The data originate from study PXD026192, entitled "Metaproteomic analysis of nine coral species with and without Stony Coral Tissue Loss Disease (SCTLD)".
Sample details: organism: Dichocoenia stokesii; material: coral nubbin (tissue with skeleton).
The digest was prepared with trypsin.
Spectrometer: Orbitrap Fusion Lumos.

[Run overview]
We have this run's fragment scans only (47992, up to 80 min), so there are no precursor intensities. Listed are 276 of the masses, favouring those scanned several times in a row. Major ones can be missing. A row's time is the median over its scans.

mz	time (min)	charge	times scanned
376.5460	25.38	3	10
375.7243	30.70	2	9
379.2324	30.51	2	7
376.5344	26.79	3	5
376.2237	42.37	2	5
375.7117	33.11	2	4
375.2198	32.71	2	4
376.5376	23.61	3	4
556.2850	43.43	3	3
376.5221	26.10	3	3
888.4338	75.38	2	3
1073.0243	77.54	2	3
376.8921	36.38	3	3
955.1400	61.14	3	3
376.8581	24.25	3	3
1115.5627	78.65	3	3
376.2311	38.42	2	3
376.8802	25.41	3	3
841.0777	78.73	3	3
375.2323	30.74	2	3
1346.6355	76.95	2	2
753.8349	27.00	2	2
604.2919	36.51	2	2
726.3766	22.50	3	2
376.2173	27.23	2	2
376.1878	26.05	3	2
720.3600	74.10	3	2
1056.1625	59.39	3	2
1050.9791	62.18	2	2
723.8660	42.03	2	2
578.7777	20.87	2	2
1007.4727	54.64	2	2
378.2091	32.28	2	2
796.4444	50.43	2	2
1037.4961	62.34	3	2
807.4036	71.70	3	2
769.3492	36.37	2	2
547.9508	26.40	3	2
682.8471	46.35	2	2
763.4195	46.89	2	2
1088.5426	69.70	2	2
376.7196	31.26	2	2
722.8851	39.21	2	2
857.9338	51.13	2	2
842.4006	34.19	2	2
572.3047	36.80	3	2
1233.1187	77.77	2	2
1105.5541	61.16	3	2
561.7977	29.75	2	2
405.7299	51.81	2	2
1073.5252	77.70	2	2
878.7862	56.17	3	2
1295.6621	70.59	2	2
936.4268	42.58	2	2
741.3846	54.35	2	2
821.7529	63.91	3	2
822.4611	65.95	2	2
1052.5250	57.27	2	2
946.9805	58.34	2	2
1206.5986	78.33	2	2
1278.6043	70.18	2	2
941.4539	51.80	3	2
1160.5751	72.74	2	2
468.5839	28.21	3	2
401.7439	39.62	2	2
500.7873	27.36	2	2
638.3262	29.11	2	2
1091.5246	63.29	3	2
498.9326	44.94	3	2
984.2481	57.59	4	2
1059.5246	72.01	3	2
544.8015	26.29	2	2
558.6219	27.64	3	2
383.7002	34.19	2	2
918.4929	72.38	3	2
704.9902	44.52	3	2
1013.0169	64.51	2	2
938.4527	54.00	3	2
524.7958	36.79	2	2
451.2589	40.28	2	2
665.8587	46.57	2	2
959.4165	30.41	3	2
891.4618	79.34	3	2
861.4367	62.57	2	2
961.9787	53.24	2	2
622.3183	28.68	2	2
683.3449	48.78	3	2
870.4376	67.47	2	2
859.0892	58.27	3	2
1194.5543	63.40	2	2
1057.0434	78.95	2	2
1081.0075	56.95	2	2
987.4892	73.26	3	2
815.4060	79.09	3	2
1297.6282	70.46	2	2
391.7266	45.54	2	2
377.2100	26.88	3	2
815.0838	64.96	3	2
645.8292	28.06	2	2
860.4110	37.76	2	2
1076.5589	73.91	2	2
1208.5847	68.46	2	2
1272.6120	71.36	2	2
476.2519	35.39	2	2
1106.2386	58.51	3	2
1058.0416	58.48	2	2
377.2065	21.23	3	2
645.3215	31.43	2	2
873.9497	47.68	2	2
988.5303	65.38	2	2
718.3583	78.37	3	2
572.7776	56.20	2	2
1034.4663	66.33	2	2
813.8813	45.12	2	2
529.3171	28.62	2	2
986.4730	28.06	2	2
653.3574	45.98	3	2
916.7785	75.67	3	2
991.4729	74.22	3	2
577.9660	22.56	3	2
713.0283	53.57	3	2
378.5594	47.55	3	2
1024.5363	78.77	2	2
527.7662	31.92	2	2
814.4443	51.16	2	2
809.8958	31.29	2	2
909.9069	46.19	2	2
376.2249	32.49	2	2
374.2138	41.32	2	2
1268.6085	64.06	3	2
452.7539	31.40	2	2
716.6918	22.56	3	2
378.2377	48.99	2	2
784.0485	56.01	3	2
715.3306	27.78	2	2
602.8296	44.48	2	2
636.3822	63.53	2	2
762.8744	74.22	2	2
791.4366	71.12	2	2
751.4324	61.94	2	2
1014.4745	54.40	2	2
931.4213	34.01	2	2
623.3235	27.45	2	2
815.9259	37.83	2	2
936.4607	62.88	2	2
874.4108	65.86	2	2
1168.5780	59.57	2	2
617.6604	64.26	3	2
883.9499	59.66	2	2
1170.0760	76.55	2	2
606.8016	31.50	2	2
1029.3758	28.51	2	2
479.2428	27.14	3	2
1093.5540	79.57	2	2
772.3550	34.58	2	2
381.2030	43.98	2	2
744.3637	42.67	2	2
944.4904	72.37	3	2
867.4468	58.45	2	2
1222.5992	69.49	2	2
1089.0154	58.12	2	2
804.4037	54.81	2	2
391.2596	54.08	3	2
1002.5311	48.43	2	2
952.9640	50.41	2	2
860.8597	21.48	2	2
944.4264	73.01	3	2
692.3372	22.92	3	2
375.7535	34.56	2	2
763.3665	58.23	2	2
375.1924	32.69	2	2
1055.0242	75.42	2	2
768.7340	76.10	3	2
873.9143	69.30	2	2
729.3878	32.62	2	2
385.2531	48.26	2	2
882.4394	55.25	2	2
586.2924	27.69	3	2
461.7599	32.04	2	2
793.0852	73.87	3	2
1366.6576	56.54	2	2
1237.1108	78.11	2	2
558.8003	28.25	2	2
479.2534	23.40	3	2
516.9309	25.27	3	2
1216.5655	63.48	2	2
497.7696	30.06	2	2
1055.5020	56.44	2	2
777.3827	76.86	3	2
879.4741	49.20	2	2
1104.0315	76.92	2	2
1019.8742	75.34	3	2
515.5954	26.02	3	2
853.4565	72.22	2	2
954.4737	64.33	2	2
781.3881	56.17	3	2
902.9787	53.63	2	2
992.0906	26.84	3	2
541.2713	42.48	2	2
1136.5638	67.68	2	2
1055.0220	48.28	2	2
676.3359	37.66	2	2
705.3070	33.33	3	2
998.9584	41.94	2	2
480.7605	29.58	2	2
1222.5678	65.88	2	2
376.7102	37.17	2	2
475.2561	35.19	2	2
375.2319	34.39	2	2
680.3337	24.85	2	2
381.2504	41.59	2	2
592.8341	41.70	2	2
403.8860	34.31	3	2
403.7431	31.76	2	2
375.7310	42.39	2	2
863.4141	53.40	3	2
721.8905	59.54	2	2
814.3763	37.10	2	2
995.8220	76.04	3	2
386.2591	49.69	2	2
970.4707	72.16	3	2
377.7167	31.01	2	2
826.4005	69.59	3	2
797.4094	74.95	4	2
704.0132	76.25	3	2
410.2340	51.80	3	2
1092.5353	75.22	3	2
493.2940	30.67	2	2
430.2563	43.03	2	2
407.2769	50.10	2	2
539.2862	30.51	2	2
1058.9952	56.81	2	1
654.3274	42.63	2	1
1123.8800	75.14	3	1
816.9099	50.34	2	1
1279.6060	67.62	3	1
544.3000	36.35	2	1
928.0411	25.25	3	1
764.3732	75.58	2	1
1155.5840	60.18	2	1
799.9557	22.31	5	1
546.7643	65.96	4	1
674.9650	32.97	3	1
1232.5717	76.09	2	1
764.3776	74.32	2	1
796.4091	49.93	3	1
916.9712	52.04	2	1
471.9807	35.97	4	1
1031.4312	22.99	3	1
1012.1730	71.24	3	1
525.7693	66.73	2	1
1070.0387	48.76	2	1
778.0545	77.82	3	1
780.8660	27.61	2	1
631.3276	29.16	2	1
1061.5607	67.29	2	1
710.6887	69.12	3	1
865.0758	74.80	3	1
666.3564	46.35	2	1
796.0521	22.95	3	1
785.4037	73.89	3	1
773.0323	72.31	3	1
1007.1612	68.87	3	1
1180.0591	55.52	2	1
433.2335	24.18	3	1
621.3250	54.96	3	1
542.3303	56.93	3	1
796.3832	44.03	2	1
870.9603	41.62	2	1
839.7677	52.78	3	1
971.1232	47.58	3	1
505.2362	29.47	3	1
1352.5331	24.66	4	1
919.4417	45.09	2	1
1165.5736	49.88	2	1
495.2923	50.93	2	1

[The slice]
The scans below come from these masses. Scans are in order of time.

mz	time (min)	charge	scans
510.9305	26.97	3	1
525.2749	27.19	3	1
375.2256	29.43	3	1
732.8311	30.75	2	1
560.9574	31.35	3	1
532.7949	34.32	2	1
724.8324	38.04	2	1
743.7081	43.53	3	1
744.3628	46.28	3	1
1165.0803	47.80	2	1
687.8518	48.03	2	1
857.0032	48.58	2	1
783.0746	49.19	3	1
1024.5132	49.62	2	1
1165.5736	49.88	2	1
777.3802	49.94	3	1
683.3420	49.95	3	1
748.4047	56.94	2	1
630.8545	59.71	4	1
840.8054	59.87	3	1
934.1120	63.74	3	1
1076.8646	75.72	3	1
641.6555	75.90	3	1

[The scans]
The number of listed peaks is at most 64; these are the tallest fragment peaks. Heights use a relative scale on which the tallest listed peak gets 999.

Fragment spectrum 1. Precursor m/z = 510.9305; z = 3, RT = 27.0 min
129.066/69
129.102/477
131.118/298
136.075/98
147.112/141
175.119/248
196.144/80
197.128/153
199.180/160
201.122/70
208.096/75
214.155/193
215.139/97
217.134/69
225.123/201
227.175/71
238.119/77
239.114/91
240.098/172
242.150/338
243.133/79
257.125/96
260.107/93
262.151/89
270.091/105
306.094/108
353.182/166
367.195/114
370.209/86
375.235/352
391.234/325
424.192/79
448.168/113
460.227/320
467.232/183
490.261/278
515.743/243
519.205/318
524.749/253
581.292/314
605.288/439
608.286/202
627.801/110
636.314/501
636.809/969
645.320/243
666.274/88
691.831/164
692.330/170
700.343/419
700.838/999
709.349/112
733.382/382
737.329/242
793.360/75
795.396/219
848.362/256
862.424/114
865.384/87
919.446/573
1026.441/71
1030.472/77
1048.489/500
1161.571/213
What each peak is: 175.119 y(1) +R, 262.151 y(2) +S, 375.235 y(3) +L, 919.446 y(8), 460.227 y(8)++, 1048.489 y(9) +E, 524.749 y(9)++, 1161.571 y(10) +I, 581.292 y(10)++, 645.320 y(11)++ +Q, 242.150 b(2) +QL, 370.209 b(3) +Q, 1030.472 y(9)-H2O, 515.743 y(9)-H2O++, 636.314 y(11)-H2O++, 636.809 y(11)-NH3++, 225.123 b(2)-NH3, 353.182 b(3)-NH3, 709.349 b(6)-H2O, 214.155 a(2), 201.122 LS internal, 215.139 IE-CO internal, 243.133 IE internal
Possible sequences:
#1 QLQIEN[Deamidated]KEDGLSR | 90%
#2 QLQIEN[Deamidated]KEGDLSR | 5%

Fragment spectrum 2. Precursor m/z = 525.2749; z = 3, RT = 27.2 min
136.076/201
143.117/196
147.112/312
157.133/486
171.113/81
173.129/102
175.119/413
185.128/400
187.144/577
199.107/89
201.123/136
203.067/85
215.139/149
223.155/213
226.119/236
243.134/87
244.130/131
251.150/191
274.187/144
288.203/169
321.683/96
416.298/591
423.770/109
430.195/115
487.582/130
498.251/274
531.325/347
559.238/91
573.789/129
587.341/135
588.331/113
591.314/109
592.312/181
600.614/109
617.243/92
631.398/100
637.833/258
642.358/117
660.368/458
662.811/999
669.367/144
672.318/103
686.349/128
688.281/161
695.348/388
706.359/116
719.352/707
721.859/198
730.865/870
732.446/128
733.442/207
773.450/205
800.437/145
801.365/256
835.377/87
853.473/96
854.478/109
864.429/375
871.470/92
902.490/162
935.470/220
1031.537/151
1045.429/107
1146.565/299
What each peak is: 175.119 y(1) +R, 416.298 y(3) +LK, 660.368 y(5) +DQ[Deamidated], 773.450 y(6) +I, 902.490 y(7) +E, 1031.537 y(8) +E, 1146.565 y(9) +D, 573.789 y(9)++, 637.833 y(10)++ +K, 171.113 b(2) +VA, 672.318 b(6), 801.365 b(7) +E, 642.358 y(5)-H2O, 321.683 y(5)-H2O++, 143.117 a(2)
Possible sequences:
#1 VAEKDEEIDQ[Deamidated]LKR | 90%
#2 VAEKDEEIQ[Deamidated]DLKR | 5%

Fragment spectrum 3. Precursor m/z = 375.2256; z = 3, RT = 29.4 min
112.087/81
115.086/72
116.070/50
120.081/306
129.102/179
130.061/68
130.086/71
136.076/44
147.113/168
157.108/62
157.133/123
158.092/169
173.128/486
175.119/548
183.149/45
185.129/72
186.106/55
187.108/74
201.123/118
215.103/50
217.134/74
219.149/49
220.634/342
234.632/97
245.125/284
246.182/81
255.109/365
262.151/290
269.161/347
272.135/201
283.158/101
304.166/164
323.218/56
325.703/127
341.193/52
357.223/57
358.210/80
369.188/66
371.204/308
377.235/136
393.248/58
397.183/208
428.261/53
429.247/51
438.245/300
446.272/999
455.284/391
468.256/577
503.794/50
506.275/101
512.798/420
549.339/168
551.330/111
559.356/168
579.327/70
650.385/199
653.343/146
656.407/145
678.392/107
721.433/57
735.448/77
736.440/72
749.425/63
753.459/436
What each peak is: nothing assigned
Possible sequences: none found

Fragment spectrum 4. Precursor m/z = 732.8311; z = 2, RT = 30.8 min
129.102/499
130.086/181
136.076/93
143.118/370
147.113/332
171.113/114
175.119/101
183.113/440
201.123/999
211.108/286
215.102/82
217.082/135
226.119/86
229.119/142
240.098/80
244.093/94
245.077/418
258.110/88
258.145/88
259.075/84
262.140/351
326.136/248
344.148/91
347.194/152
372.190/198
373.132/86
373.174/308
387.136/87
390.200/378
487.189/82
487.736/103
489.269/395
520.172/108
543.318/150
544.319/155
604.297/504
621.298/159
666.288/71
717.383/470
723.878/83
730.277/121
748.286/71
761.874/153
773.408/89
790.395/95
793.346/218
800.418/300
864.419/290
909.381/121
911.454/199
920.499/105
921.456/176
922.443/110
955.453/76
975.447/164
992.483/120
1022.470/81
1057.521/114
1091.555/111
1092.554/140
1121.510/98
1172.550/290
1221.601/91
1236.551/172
What each peak is: 147.113 y(1) +K, 262.140 y(2) +N[Deamidated], 390.200 y(3) +Q, 489.269 y(4) +V, 604.297 y(5) +N[Deamidated], 717.383 y(6) +L, 864.419 y(7) +M[Oxidation], 992.483 y(8) +Q, 1121.510 y(9) +E, 1236.551 y(10) +D, 229.119 b(2) +EV, 344.148 b(3) +D, 748.286 b(6) +EQM[Oxidation], 129.102 y(1)-H2O, 130.086 y(1)-NH3, 372.190 y(3)-H2O, 373.174 y(3)-NH3, 800.418 y(7)-CH4SO, 975.447 y(8)-NH3, 1057.521 y(9)-CH4SO, 1172.550 y(10)-CH4SO, 211.108 b(2)-H2O, 326.136 b(3)-H2O, 730.277 b(6)-H2O, 201.123 a(2), 215.102 VD internal, 217.082 DE-CO internal, 240.098 EQ-H2O internal, 244.093 QN[Deamidated] internal, 245.077 DE internal, 258.110 EQ internal, 520.172 DEQM[Oxidation] internal
Possible sequences:
#1 EVDEQM[Oxidation]LN[Deamidated]VQN[Deamidated]K | 99%

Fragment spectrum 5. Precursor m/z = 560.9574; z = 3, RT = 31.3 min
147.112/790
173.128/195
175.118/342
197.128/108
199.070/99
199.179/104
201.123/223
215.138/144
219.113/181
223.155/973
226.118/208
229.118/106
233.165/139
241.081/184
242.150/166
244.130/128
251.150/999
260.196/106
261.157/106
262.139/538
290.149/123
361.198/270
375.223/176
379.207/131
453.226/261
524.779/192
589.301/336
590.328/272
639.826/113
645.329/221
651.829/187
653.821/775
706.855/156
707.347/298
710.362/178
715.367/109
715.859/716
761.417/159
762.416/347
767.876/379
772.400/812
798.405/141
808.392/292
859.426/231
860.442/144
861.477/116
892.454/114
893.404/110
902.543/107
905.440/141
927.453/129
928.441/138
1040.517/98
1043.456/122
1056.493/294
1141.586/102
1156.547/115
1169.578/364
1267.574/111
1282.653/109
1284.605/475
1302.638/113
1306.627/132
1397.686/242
What each peak is: 147.112 y(1) +K, 262.139 y(2) +N[Deamidated], 375.223 y(3) +L, 651.829 y(11)++, 715.859 y(12)++ +Q, 772.400 y(13)++ +L, 251.150 b(2) +HL, 379.207 b(3) +Q, 524.779 b(9)++, 589.301 b(10)++ +E, 1306.627 b(11) +E, 653.821 b(11)++, 710.362 b(12)++ +L, 767.876 b(13)++ +N[Deamidated], 244.130 y(2)-H2O, 706.855 y(12)-H2O++, 707.347 y(12)-NH3++, 361.198 b(3)-H2O, 223.155 a(2), 201.123 LN[Deamidated]-CO internal, 229.118 LN[Deamidated] internal, 242.150 LQ internal
Possible sequences:
#1 HLQLAVRN[Deamidated]DEELN[Deamidated]K | 90%

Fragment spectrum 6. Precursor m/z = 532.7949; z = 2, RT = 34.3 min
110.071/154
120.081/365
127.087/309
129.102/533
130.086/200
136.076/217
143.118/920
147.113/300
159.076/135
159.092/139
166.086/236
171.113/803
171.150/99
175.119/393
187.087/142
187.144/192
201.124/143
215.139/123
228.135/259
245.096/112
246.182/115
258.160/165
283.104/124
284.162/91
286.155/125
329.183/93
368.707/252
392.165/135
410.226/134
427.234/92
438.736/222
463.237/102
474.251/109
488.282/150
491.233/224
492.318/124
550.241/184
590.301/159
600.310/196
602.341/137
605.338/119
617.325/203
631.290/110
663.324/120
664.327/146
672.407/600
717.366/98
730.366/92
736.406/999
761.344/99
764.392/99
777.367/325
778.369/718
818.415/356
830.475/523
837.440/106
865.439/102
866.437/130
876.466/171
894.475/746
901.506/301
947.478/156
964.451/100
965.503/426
What each peak is: 147.113 y(1) +K, 246.182 y(2) +V, 492.318 y(4) +FV, 736.406 y(6) +PM[Oxidation], 368.707 y(6)++, 894.475 y(8) +GT, 171.113 b(2) +VA, 228.135 b(3) +G, 329.183 b(4) +T, 129.102 y(1)-H2O, 130.086 y(1)-NH3, 672.407 y(6)-CH4SO, 410.226 y(7)-H2O++, 830.475 y(8)-CH4SO, 876.466 y(8)-H2O, 438.736 y(8)-H2O++, 474.251 y(9)-H2O++, 143.118 a(2), 159.076 GT internal, 245.096 PM[Oxidation] internal, 392.165 PM[Oxidation]F internal, 491.233 PM[Oxidation]FV internal, 590.301 PM[Oxidation]FVV internal, 120.081 immonium F
Possible sequences:
#1 VAGTPM[Oxidation]FVVK | 98%

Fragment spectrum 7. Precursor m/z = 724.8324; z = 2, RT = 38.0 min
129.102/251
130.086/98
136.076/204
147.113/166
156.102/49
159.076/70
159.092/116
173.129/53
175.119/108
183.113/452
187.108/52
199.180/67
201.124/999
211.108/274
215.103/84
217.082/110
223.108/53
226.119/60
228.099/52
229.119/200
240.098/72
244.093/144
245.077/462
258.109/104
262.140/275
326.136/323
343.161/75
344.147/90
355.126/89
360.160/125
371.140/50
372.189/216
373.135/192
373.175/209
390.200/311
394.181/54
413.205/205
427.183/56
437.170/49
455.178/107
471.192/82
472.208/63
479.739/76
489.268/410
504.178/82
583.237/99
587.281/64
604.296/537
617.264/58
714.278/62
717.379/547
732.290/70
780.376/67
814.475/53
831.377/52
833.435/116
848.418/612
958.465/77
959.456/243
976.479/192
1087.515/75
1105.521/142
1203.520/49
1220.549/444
Relative to scan 4, the neutral mass is about 16.00 Da lighter. Recurring here: scan 4's b(2), b(3), y(1), y(2), y(3), y(4), y(5) and y(6). Shifted by that mass: that scan's b(6) to 732.290, y(7) to 848.418, y(8) to 976.479, y(9) to 1105.521, y(10) to 1220.549.
What each peak is: 147.113 y(1) +K, 262.140 y(2) +N[Deamidated], 390.200 y(3) +Q, 489.268 y(4) +V, 604.296 y(5) +N[Deamidated], 717.379 y(6) +L, 848.418 y(7) +M, 976.479 y(8) +Q, 1105.521 y(9) +E, 1220.549 y(10) +D, 229.119 b(2) +EV, 344.147 b(3) +D, 732.290 b(6) +EQM, 129.102 y(1)-H2O, 130.086 y(1)-NH3, 372.189 y(3)-H2O, 373.175 y(3)-NH3, 959.456 y(8)-NH3, 1087.515 y(9)-H2O, 1203.520 y(10)-NH3, 211.108 b(2)-H2O, 326.136 b(3)-H2O, 455.178 b(4)-H2O, 583.237 b(5)-H2O, 714.278 b(6)-H2O, 201.124 a(2), 187.108 VD-CO internal, 215.103 VD internal, 217.082 DE-CO internal, 240.098 EQ-H2O internal, 244.093 QN[Deamidated] internal, 245.077 DE internal, 258.109 EQ internal, 343.161 N[Deamidated]VQ internal, 355.126 DEQ-H2O internal, 360.160 MLN[Deamidated] internal, 373.135 DEQ internal, 472.208 VDEQ internal, 504.178 DEQM internal
Possible sequences:
#1 EVDEQMLN[Deamidated]VQN[Deamidated]K | 99%

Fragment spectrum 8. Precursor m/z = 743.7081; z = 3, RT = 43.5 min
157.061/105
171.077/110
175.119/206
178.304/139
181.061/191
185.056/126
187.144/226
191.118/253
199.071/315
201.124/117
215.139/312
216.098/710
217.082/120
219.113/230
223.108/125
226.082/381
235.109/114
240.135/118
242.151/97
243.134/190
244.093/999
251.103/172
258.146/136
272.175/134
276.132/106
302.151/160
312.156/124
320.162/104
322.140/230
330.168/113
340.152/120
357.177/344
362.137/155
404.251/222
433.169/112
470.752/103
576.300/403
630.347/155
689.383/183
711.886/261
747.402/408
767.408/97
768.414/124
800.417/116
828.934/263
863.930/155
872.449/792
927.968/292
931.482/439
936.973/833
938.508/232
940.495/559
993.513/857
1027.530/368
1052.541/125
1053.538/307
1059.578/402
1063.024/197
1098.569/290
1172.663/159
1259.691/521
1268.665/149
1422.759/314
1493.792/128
What each peak is: 404.251 y(3) +KEK, 576.300 y(5) +GD, 689.383 y(6) +I, 931.482 y(8) +NQ, 1059.578 y(9) +K, 1172.663 y(10) +L, 1259.691 y(11) +S, 630.347 y(11)++, 1422.759 y(12) +Y, 711.886 y(12)++, 1493.792 y(13) +A, 747.402 y(13)++, 828.934 y(14)++ +Y, 872.449 y(15)++ +S, 936.973 y(16)++ +E, 993.513 y(17)++ +L, 244.093 b(2) +NE, 357.177 b(3) +L, 258.146 y(2)-H2O, 800.417 y(7)-NH3, 863.930 y(15)-NH3++, 927.968 y(16)-H2O++, 226.082 b(2)-H2O, 340.152 b(3)-NH3, 216.098 a(2), 199.071 ES-H2O internal, 201.124 SL internal, 215.139 EL-CO internal, 217.082 ES internal, 223.108 SY-CO internal, 235.109 YA internal, 242.151 QI internal, 243.134 EL internal, 251.103 SY internal, 312.156 LES-H2O internal, 322.140 SYA internal, 330.168 LES internal
Possible sequences:
#1 NELESYAYSLKNQIGDKEK | 99%

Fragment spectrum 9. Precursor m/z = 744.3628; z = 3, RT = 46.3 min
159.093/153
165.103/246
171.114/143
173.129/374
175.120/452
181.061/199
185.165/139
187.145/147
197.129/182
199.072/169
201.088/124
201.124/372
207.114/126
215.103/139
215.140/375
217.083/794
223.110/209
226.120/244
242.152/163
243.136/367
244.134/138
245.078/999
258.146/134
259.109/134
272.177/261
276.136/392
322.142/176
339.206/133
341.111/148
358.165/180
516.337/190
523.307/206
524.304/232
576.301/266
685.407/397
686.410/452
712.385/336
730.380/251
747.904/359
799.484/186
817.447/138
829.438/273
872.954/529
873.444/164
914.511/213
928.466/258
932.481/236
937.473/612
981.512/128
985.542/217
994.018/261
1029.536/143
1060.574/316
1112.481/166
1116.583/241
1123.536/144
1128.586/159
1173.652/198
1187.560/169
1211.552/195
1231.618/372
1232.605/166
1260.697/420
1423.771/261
What each peak is: 576.301 y(5), 817.447 y(7) +QI, 932.481 y(8) +N[Deamidated], 1060.574 y(9) +K, 1173.652 y(10) +L, 1260.697 y(11) +S, 1423.771 y(12) +Y, 712.385 y(12)++, 747.904 y(13)++ +A, 829.438 y(14)++ +Y, 872.954 y(15)++ +S, 937.473 y(16)++ +E, 994.018 y(17)++ +L, 245.078 b(2) +N[Deamidated]E, 358.165 b(3) +L, 258.146 y(2)-H2O, 928.466 y(16)-H2O++, 217.083 a(2), 322.142 SYA internal
Possible sequences:
#1 N[Deamidated]ELESYAYSLKN[Deamidated]QIGDKEK | 95%

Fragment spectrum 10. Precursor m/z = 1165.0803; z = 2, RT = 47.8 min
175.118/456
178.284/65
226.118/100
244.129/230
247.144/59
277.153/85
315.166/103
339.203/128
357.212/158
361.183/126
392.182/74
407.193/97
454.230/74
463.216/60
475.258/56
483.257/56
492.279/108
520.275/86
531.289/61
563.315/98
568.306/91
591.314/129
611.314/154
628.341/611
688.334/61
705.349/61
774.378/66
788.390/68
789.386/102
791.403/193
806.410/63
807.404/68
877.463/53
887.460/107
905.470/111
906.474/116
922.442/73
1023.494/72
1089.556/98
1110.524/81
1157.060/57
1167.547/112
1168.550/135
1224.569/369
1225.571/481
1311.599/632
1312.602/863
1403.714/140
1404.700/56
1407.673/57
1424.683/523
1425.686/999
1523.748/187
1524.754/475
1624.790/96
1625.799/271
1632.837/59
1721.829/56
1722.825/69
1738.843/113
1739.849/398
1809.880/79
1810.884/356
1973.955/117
What each peak is: 175.118 y(1) +R, 361.183 y(3) +AD, 531.289 y(5) +GI, 628.341 y(6) +P, 791.403 y(7) +Y, 922.442 y(8) +M, 1023.494 y(9) +T, 1110.524 y(10) +S, 1167.547 y(11) +G, 1224.569 y(12) +G, 1311.599 y(13) +S, 1424.683 y(14) +L, 1523.748 y(15) +V, 1624.790 y(16) +T, 1738.843 y(17) +N, 1809.880 y(18) +A, 244.129 b(2) +KD, 357.212 b(3) +L, 520.275 b(4) +Y, 591.314 b(5) +A, 705.349 b(6) +N, 806.410 b(7) +T, 905.470 b(8) +V, 611.314 y(6)-NH3, 774.378 y(7)-NH3, 1721.829 y(17)-NH3, 226.118 b(2)-H2O, 339.203 b(3)-H2O, 688.334 b(6)-NH3, 788.390 b(7)-H2O, 887.460 b(8)-H2O, 492.279 a(4), 563.315 a(5), 277.153 LY internal, 315.166 NTV internal, 392.182 DLY internal, 454.230 PGIAD internal, 463.216 DLYA internal, 906.474 b(8) isotope, 1168.550 y(11) isotope, 1225.571 y(12) isotope, 1312.602 y(13) isotope, 1722.825 y(17)-NH3 isotope
Possible sequences:
#1 KDLYANTVLSGGSTMYPGIADR | 99%

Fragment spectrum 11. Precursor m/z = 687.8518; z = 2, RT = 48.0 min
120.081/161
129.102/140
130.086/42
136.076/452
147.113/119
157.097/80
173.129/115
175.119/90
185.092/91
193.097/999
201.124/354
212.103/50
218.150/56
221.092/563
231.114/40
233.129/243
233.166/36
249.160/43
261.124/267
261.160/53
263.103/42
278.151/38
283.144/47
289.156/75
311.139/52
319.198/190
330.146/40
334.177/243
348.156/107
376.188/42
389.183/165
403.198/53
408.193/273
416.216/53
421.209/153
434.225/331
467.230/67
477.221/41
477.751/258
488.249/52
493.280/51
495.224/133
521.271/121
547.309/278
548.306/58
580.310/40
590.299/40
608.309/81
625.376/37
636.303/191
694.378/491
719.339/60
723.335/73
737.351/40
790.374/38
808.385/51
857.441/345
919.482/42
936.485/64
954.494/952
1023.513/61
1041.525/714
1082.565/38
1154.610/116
What each peak is: 147.113 y(1) +K, 218.150 y(2) +A, 319.198 y(3) +T, 434.225 y(4) +N[Deamidated], 547.309 y(5) +I, 694.378 y(6) +F, 857.441 y(7) +Y, 954.494 y(8) +P, 477.751 y(8)++, 1041.525 y(9) +S, 521.271 y(9)++, 1154.610 y(10) +I, 221.092 b(2) +GY, 334.177 b(3) +I, 421.209 b(4) +S, 129.102 y(1)-H2O, 130.086 y(1)-NH3, 201.124 y(2)-NH3, 416.216 y(4)-H2O, 936.485 y(8)-H2O, 1023.513 y(9)-H2O, 403.198 b(4)-H2O, 193.097 a(2), 157.097 SP-CO internal, 185.092 SP internal, 233.129 PY-CO internal, 233.166 FI-CO internal, 261.124 PY internal, 261.160 FI internal, 283.144 YF-CO internal, 311.139 YF internal, 330.146 SPY-H2O internal, 348.156 SPY internal, 376.188 FIN[Deamidated] internal, 408.193 PYF internal, 495.224 SPYF internal, 636.303 PYFIN[Deamidated] internal, 737.351 PYFIN[Deamidated]T internal, 120.081 immonium F, 136.076 immonium Y
Possible sequences:
#1 GYISPYFIN[Deamidated]TAK | 99%

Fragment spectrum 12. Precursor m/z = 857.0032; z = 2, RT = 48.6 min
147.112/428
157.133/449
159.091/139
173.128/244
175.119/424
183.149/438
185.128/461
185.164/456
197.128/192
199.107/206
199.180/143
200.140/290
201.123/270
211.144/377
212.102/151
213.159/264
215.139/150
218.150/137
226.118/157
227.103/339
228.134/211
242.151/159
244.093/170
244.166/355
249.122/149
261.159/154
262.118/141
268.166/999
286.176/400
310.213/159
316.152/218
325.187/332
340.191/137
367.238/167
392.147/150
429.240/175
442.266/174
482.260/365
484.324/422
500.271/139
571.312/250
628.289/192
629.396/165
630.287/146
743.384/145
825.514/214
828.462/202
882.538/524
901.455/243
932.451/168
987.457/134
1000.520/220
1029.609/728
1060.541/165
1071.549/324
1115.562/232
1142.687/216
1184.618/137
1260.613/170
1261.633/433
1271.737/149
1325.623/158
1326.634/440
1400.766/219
What each peak is: 147.112 y(1) +K, 629.396 y(5), 825.514 y(7) +PV, 882.538 y(8) +G, 1029.609 y(9) +F, 1142.687 y(10) +I, 1271.737 y(11) +E, 1400.766 y(12) +E, 185.128 b(2) +IA, 442.266 b(4) +KE, 571.312 b(5) +E, 157.133 a(2), 325.187 PVQ internal, 500.271 KEEI internal
Possible sequences:
#1 IAKEEIFGPVQQILK | 99%

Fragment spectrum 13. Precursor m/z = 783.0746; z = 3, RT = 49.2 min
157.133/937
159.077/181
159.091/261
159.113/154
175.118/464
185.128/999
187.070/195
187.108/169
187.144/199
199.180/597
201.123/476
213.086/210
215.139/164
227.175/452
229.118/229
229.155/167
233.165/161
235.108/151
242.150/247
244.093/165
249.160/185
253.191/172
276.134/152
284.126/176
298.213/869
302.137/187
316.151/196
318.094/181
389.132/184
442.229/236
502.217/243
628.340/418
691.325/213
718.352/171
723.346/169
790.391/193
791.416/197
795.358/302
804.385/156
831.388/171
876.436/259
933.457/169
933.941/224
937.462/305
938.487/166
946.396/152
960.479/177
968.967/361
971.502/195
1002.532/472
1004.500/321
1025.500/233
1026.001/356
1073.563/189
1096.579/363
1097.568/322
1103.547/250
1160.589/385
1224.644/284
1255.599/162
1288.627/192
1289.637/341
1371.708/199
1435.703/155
What each peak is: 175.118 y(1) +R, 1371.708 y(13), 159.077 b(2) +AS
Possible sequences:
#1 ASGPGLSSYGVPASLPVDFAIDAR | 25%
#2 MLPTIIADNAGYDSADLVAQLR | 5%
#3 another sequence or form | 70%

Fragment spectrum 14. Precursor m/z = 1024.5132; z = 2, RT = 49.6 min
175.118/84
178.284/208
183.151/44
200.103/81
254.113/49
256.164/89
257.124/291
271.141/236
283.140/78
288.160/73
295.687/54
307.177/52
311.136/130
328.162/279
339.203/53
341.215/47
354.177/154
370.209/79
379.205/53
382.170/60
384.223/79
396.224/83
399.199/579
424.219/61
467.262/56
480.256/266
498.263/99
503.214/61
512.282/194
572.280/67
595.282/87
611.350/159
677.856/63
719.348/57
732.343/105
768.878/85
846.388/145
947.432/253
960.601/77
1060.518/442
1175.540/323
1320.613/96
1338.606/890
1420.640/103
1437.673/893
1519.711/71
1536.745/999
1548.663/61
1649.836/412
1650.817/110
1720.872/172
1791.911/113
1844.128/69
What each peak is: 175.118 y(1) +R, 732.343 y(6), 846.388 y(7) +N, 947.432 y(8) +T, 1060.518 y(9) +I, 1175.540 y(10) +D, 1338.606 y(11) +Y, 1437.673 y(12) +V, 719.348 y(12)++, 1536.745 y(13) +V, 768.878 y(13)++, 1649.836 y(14) +I, 1720.872 y(15) +A, 1791.911 y(16) +A, 257.124 b(3) +GAQ, 328.162 b(4) +A, 399.199 b(5) +A, 512.282 b(6) +I, 611.350 b(7) +V, 1320.613 y(11)-H2O, 1420.640 y(12)-NH3, 1519.711 y(13)-NH3, 311.136 b(4)-NH3, 382.170 b(5)-NH3, 200.103 AQ internal, 271.141 AQA internal
Possible sequences:
#1 GAQAAIVVYDITNTDTFAR and a sodium ion in place of a proton (+21.982 Da), position not fixed by the fragments | 90%

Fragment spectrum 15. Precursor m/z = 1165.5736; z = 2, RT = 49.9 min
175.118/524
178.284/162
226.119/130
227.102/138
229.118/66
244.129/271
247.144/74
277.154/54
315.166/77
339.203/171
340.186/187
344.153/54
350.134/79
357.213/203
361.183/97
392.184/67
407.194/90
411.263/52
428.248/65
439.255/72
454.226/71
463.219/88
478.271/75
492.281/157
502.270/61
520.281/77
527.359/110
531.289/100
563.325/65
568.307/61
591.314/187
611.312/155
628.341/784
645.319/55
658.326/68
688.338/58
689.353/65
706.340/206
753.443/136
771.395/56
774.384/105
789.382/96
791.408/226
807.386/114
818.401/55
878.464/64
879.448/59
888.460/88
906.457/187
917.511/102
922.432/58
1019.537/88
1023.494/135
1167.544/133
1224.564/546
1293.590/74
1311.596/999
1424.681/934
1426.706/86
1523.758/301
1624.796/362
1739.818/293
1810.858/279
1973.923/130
Against scan 10, the neutral mass is about 0.99 Da heavier. Shared peaks include scan 10's y(7), y(9), y(11), y(12), y(13), y(14), y(15) and y(16). Moved by the same mass: that scan's b(6) to 706.340, b(7) to 807.386, b(8) to 906.457, y(17) to 1739.818, y(18) to 1810.858.
What each peak is: 175.118 y(1) +R, 361.183 y(3) +AD, 531.289 y(5) +GI, 628.341 y(6) +P, 791.408 y(7) +Y, 1023.494 y(9) +TM, 1167.544 y(11) +GS, 1224.564 y(12) +G, 1311.596 y(13) +S, 1424.681 y(14) +L, 1523.758 y(15) +V, 1624.796 y(16) +T, 1739.818 y(17) +N[Deamidated], 1810.858 y(18) +A, 1973.923 y(19) +Y, 244.129 b(2) +KD, 357.213 b(3) +L, 520.281 b(4) +Y, 591.314 b(5) +A, 706.340 b(6) +N[Deamidated], 807.386 b(7) +T, 906.457 b(8) +V, 1019.537 b(9) +L, 344.153 y(3)-NH3, 611.312 y(6)-NH3, 774.384 y(7)-NH3, 1293.590 y(13)-H2O, 226.119 b(2)-H2O, 227.102 b(2)-NH3, 339.203 b(3)-H2O, 340.186 b(3)-NH3, 502.270 b(4)-H2O, 789.382 b(7)-H2O, 645.319 b(13)-H2O++, 492.281 a(4), 878.464 a(8), 229.118 DL internal, 277.154 LY internal, 315.166 LSGG internal, 350.134 YAN[Deamidated] internal, 454.226 PGIAD internal, 463.219 DLYA internal
Possible sequences:
#1 KDLYAN[Deamidated]TVLSGGSTMYPGIADR | 99%

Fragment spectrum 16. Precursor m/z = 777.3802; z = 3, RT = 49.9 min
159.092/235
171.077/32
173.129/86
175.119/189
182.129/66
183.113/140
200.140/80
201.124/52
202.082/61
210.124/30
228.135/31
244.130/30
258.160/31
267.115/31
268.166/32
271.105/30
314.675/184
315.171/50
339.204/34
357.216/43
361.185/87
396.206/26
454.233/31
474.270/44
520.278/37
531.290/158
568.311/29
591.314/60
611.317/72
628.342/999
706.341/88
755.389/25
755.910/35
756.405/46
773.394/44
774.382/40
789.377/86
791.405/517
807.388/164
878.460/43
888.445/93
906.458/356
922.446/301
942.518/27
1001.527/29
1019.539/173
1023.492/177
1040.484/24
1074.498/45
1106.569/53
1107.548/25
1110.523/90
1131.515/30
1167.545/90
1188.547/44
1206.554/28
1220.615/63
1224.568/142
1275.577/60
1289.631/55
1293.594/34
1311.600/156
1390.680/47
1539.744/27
Same neutral mass as scan 15, at another charge and at about the same time. Shared peaks include scan 15's y(3), y(5), y(6), y(7), y(9), y(11), y(12) and y(13).
What each peak is: 175.119 y(1) +R, 361.185 y(3) +AD, 474.270 y(4) +I, 531.290 y(5) +G, 628.342 y(6) +P, 314.675 y(6)++, 791.405 y(7) +Y, 396.206 y(7)++, 922.446 y(8) +M, 1023.492 y(9) +T, 1110.523 y(10) +S, 1167.545 y(11) +G, 1224.568 y(12) +G, 1311.600 y(13) +S, 244.130 b(2) +KD, 357.216 b(3) +L, 520.278 b(4) +Y, 591.314 b(5) +A, 706.341 b(6) +N[Deamidated], 807.388 b(7) +T, 906.458 b(8) +V, 1019.539 b(9) +L, 1106.569 b(10) +S, 1220.615 b(12) +GG, 1539.744 b(15) +STM, 611.317 y(6)-NH3, 773.394 y(7)-H2O, 774.382 y(7)-NH3, 1206.554 y(12)-H2O, 1293.594 y(13)-H2O, 339.204 b(3)-H2O, 789.377 b(7)-H2O, 888.445 b(8)-H2O, 1001.527 b(9)-H2O, 1289.631 b(13)-H2O, 1390.680 b(14)-H2O, 878.460 a(8), 173.129 TV-CO internal, 183.113 TV-H2O internal, 201.124 TV internal, 202.082 SGG internal, 268.166 PGI internal, 454.233 PGIAD internal
Possible sequences:
#1 KDLYAN[Deamidated]TVLSGGSTMYPGIADR | 99%

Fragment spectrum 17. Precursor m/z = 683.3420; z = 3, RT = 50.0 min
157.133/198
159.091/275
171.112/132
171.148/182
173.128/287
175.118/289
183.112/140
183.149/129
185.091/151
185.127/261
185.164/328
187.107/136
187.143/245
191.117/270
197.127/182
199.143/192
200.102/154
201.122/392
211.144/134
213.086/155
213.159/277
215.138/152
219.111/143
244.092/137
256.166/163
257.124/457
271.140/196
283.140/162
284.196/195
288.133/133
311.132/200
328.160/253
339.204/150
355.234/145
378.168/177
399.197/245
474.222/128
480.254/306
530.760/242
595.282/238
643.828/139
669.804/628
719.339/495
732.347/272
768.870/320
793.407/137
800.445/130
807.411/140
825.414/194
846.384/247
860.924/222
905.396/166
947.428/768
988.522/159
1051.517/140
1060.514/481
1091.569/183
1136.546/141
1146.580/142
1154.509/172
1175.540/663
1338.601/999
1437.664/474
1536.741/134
The same neutral mass as scan 14, at another charge and at about the same time. Shared peaks include that scan's y(8), y(9), y(10), y(11), y(12), y(12)++, y(13) and y(13)++.
What each peak is: 175.118 y(1) +R, 732.347 y(6), 846.384 y(7) +N, 947.428 y(8) +T, 474.222 y(8)++, 1060.514 y(9) +I, 530.760 y(9)++, 1175.540 y(10) +D, 1338.601 y(11) +Y, 669.804 y(11)++, 1437.664 y(12) +V, 719.339 y(12)++, 1536.741 y(13) +V, 768.870 y(13)++, 825.414 y(14)++ +I, 860.924 y(15)++ +A, 257.124 b(3) +GAQ, 328.160 b(4) +A, 399.197 b(5) +A, 988.522 b(10), 311.132 b(4)-NH3, 171.148 VV-CO internal, 199.143 VV internal, 256.166 AAI internal, 271.140 AQA internal, 284.196 AIV internal, 355.234 AAIV internal, 378.168 VYD internal
Possible sequences:
#1 GAQAAIVVYDITNTDTFAR with a sodium ion in place of a proton (+21.982 Da) (unlocalised) | 90%

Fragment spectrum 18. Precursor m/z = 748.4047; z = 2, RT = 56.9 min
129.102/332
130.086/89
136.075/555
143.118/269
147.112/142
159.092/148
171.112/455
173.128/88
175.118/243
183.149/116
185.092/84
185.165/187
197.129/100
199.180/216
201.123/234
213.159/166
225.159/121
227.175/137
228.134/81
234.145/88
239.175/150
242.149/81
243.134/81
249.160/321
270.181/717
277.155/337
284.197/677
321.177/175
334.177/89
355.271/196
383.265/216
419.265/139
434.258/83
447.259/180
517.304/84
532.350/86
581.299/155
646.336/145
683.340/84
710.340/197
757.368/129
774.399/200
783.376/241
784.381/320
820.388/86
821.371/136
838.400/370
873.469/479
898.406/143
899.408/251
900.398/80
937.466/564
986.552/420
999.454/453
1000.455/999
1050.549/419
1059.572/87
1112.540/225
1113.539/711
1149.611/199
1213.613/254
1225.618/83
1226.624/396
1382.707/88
What each peak is: 147.112 y(1) +K, 434.258 y(3) +MR, 581.299 y(4) +M[Oxidation], 1112.540 y(9), 1225.618 y(10) +L, 171.112 b(2) +AV, 270.181 b(3) +V, 383.265 b(4) +L, 129.102 y(1)-H2O, 130.086 y(1)-NH3, 143.118 a(2), 355.271 a(4), 1113.539 y(9) isotope, 1226.624 y(10) isotope
Possible sequences:
#1 AVVLMGKNTM[Oxidation]MRK via the M+1 peak | 45%
#2 AVVLM[Oxidation]GKNTMMRK via the M+1 peak | 45%
#3 AVVLMGKNTMM[Oxidation]RK via the M+1 peak | 10%

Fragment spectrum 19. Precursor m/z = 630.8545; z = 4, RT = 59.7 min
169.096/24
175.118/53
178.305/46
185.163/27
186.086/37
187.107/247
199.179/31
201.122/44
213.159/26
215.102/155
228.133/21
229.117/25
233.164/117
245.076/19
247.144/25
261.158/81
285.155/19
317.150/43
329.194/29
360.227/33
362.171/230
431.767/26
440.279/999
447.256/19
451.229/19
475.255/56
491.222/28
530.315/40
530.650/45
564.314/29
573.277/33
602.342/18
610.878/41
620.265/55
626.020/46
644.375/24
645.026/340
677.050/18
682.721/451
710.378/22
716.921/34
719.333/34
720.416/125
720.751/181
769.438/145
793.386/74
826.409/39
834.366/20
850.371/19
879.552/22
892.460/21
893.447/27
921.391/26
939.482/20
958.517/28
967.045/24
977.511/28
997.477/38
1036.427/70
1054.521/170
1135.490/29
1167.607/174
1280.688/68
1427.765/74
What each peak is: 175.118 y(1) +R, 329.194 y(3) +PG, 879.552 y(8), 440.279 y(8)++, 610.878 y(11)++ +IID, 716.921 y(13)++ +PD, 530.315 y(14)+++ +R, 602.342 y(16)+++ +TN[Deamidated], 626.020 y(17)+++ +A, 967.045 y(18)++ +G, 645.026 y(18)+++, 682.721 y(19)+++ +I, 720.416 y(20)+++ +I, 769.438 y(21)+++ +F, 215.102 b(2) +N[Deamidated]V, 362.171 b(3) +F, 475.255 b(4) +I, 431.767 y(8)-NH3++, 958.517 y(18)-NH3++, 1167.607 b(11)-H2O, 187.107 a(2), 169.096 PA internal, 201.122 DI-CO internal, 229.117 DI internal, 233.164 FI-CO internal, 247.144 VF internal, 261.158 FI internal, 360.227 VFI internal, 530.650 y(14)+++ isotope, 720.751 y(20)+++ isotope
Possible sequences:
#1 N[Deamidated]VFIIGATN[Deamidated]RPDIIDPAILRPGR | 95%

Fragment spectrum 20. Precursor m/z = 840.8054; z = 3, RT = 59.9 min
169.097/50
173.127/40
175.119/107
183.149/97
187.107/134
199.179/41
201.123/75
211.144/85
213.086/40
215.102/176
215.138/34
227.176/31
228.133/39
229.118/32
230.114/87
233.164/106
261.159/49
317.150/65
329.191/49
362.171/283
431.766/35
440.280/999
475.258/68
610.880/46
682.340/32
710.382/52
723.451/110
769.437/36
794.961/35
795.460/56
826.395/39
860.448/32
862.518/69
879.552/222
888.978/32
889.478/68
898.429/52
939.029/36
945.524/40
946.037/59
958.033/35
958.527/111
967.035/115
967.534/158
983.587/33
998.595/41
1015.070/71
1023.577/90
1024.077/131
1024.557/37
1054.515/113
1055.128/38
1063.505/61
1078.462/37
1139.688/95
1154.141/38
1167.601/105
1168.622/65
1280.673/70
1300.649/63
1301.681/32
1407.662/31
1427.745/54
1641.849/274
Same neutral mass as scan 19, at another charge and at about the same time. The peaks in common include scan 19's b(4), y(1), y(3), y(8), y(8)++, y(11)++, y(18)++ and y(21)+++.
What each peak is: 175.119 y(1) +R, 329.191 y(3) +PG, 879.552 y(8), 440.280 y(8)++, 610.880 y(11)++ +IID, 794.961 y(14)++ +RPD, 967.035 y(18)++, 1023.577 y(19)++ +I, 769.437 y(21)+++ +FI, 215.102 b(2) +N[Deamidated]V, 362.171 b(3) +F, 475.258 b(4) +I, 1300.649 b(12), 1641.849 b(15) +IID, 862.518 y(8)-NH3, 431.766 y(8)-NH3++, 958.033 y(18)-H2O++, 958.527 y(18)-NH3++, 1015.070 y(19)-NH3++, 187.107 a(2), 169.097 PA internal, 199.179 II-CO internal, 201.123 DI-CO internal, 213.086 PD internal, 227.176 II internal, 229.118 DI internal, 230.114 GAT internal, 233.164 FI-CO internal, 261.159 FI internal, 795.460 y(14)++ isotope, 967.534 y(18)++ isotope, 1024.077 y(19)++ isotope
Possible sequences:
#1 N[Deamidated]VFIIGATN[Deamidated]RPDIIDPAILRPGR | 90%

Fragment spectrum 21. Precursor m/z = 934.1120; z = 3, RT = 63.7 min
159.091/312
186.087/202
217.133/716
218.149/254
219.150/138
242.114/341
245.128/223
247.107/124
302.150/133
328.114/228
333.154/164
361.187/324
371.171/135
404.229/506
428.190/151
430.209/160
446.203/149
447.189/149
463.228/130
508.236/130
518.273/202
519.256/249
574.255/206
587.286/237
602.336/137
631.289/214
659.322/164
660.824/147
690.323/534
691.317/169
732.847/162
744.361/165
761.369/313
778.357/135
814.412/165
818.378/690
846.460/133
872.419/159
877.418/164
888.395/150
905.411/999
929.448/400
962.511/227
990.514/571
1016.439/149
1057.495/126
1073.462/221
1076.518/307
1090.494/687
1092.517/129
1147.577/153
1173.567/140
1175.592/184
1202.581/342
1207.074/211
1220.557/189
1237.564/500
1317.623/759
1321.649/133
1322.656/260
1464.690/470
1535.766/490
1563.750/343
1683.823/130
What each peak is: 218.149 y(2) +AK, 404.229 y(3) +W, 519.256 y(4) +N[Deamidated], 690.323 y(6) +GN, 761.369 y(7) +A, 818.378 y(8) +G, 905.411 y(9) +S, 1090.494 y(11) +GQ, 1237.564 y(12) +F, 1057.495 y(19)++, 242.114 b(3) +SGP, 446.203 b(5) +FG, 574.255 b(6) +Q, 990.514 b(9) +IFR, 1202.581 b(11) +PD, 1317.623 b(12) +N[Deamidated], 659.322 b(12)++, 1464.690 b(13) +F, 732.847 b(13)++, 1563.750 b(14) +V, 888.395 y(9)-NH3, 1016.439 y(10)-NH3, 508.236 y(10)-H2O++, 1073.462 y(11)-NH3, 371.171 b(4)-H2O, 428.190 b(5)-H2O, 1535.766 a(14), 186.087 GQ internal, 217.133 PF-CO internal, 245.128 PF internal, 302.150 GPF internal, 328.114 PDN[Deamidated] internal, 333.154 FGQ internal, 430.209 PFGQ internal, 159.091 immonium W
Possible sequences:
#1 SGPFGQIFRPDN[Deamidated]FVFGQSGAGNN[Deamidated]WAK | 65%
#2 SGPFGQIFRPDN[Deamidated]FVFGQSGAGN[Deamidated]NWAK | 35%

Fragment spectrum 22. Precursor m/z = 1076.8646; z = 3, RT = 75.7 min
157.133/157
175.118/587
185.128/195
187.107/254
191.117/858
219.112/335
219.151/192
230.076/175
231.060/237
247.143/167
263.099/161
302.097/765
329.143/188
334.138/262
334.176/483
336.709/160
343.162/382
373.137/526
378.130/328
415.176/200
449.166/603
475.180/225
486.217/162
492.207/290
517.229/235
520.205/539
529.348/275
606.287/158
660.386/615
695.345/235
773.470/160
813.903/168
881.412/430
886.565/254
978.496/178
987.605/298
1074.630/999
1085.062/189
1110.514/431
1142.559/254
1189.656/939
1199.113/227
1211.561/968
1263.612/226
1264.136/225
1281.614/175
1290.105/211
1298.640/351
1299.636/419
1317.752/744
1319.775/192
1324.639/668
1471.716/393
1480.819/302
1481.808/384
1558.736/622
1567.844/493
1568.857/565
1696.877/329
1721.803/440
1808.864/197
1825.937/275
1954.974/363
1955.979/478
What each peak is: 175.118 y(1) +R, 529.348 y(4) +QLL, 660.386 y(5) +M, 773.470 y(6) +I, 886.565 y(7) +L, 987.605 y(8) +T, 1074.630 y(9) +S, 1189.656 y(10) +D, 1317.752 y(11) +K, 1480.819 y(12) +Y, 1567.844 y(13) +S, 1696.877 y(14) +E, 1825.937 y(15) +E, 219.112 b(2) +AF, 334.138 b(3) +D, 191.117 a(2), 373.137 NEE internal, 486.217 LNEE internal, 1568.857 y(13) isotope
Possible sequences:
#1 AFDEAIAELDTLNEESYKDSTLIMQLLR | 90%

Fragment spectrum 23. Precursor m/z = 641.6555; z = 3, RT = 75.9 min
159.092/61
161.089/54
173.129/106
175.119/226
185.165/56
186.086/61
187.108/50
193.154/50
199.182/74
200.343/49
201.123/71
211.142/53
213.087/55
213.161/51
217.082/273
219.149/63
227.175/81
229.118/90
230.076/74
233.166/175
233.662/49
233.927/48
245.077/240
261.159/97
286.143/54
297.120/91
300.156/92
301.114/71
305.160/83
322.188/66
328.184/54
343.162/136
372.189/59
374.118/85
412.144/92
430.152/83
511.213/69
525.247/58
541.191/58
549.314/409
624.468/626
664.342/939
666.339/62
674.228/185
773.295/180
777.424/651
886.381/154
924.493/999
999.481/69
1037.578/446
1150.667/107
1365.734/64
What each peak is: 175.119 y(1) +R, 322.188 y(2) +F, 549.314 y(4) +NI, 664.342 y(5) +D, 777.424 y(6) +I, 924.493 y(7) +F, 1037.578 y(8) +L, 1150.667 y(9) +L, 245.077 b(2) +DQ[Deamidated], 374.118 b(3) +E, 674.228 b(6) +GQD, 773.295 b(7) +V, 886.381 b(8) +L, 305.160 y(2)-NH3, 541.191 b(5)-H2O, 217.082 a(2), 185.165 VL-CO internal, 186.086 GQ internal, 199.182 LL-CO internal, 201.123 ID-CO internal, 213.161 VL internal, 227.175 LL internal, 229.118 ID internal, 230.076 DN internal, 233.166 LF-CO internal, 261.159 LF internal, 301.114 GQD internal, 328.184 DVL internal, 343.162 QDV internal
Possible sequences:
#1 DQ[Deamidated]EGQDVLLFIDNIFR | 95%

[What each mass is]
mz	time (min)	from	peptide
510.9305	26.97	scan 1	QLQIEN[Deamidated]KEDGLSR
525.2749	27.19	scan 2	VAEKDEEIDQ[Deamidated]LKR
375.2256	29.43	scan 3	unassigned
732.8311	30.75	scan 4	EVDEQM[Oxidation]LN[Deamidated]VQN[Deamidated]K
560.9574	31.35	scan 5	HLQLAVRN[Deamidated]DEELN[Deamidated]K
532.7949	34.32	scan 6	VAGTPM[Oxidation]FVVK
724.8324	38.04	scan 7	EVDEQMLN[Deamidated]VQN[Deamidated]K
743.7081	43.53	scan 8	NELESYAYSLKNQIGDKEK
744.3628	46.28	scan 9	N[Deamidated]ELESYAYSLKN[Deamidated]QIGDKEK
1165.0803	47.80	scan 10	KDLYANTVLSGGSTMYPGIADR
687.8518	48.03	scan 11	GYISPYFIN[Deamidated]TAK
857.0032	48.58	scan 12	IAKEEIFGPVQQILK
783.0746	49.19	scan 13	ASGPGLSSYGVPASLPVDFAIDAR (only a guess)
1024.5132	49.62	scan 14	GAQAAIVVYDITNTDTFAR and a sodium ion in place of a proton (+21.982 Da), position not fixed by the fragments
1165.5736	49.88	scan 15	KDLYAN[Deamidated]TVLSGGSTMYPGIADR
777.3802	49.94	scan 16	KDLYAN[Deamidated]TVLSGGSTMYPGIADR
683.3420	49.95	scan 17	GAQAAIVVYDITNTDTFAR and a sodium ion in place of a proton (+21.982 Da), position not fixed by the fragments
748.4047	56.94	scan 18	AVVLMGKNTM[Oxidation]MRK via the M+1 peak (site uncertain)
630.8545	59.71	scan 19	N[Deamidated]VFIIGATN[Deamidated]RPDIIDPAILRPGR
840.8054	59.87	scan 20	N[Deamidated]VFIIGATN[Deamidated]RPDIIDPAILRPGR
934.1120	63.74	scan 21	SGPFGQIFRPDN[Deamidated]FVFGQSGAGNN[Deamidated]WAK (site uncertain)
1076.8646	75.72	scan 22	AFDEAIAELDTLNEESYKDSTLIMQLLR
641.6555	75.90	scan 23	DQ[Deamidated]EGQDVLLFIDNIFR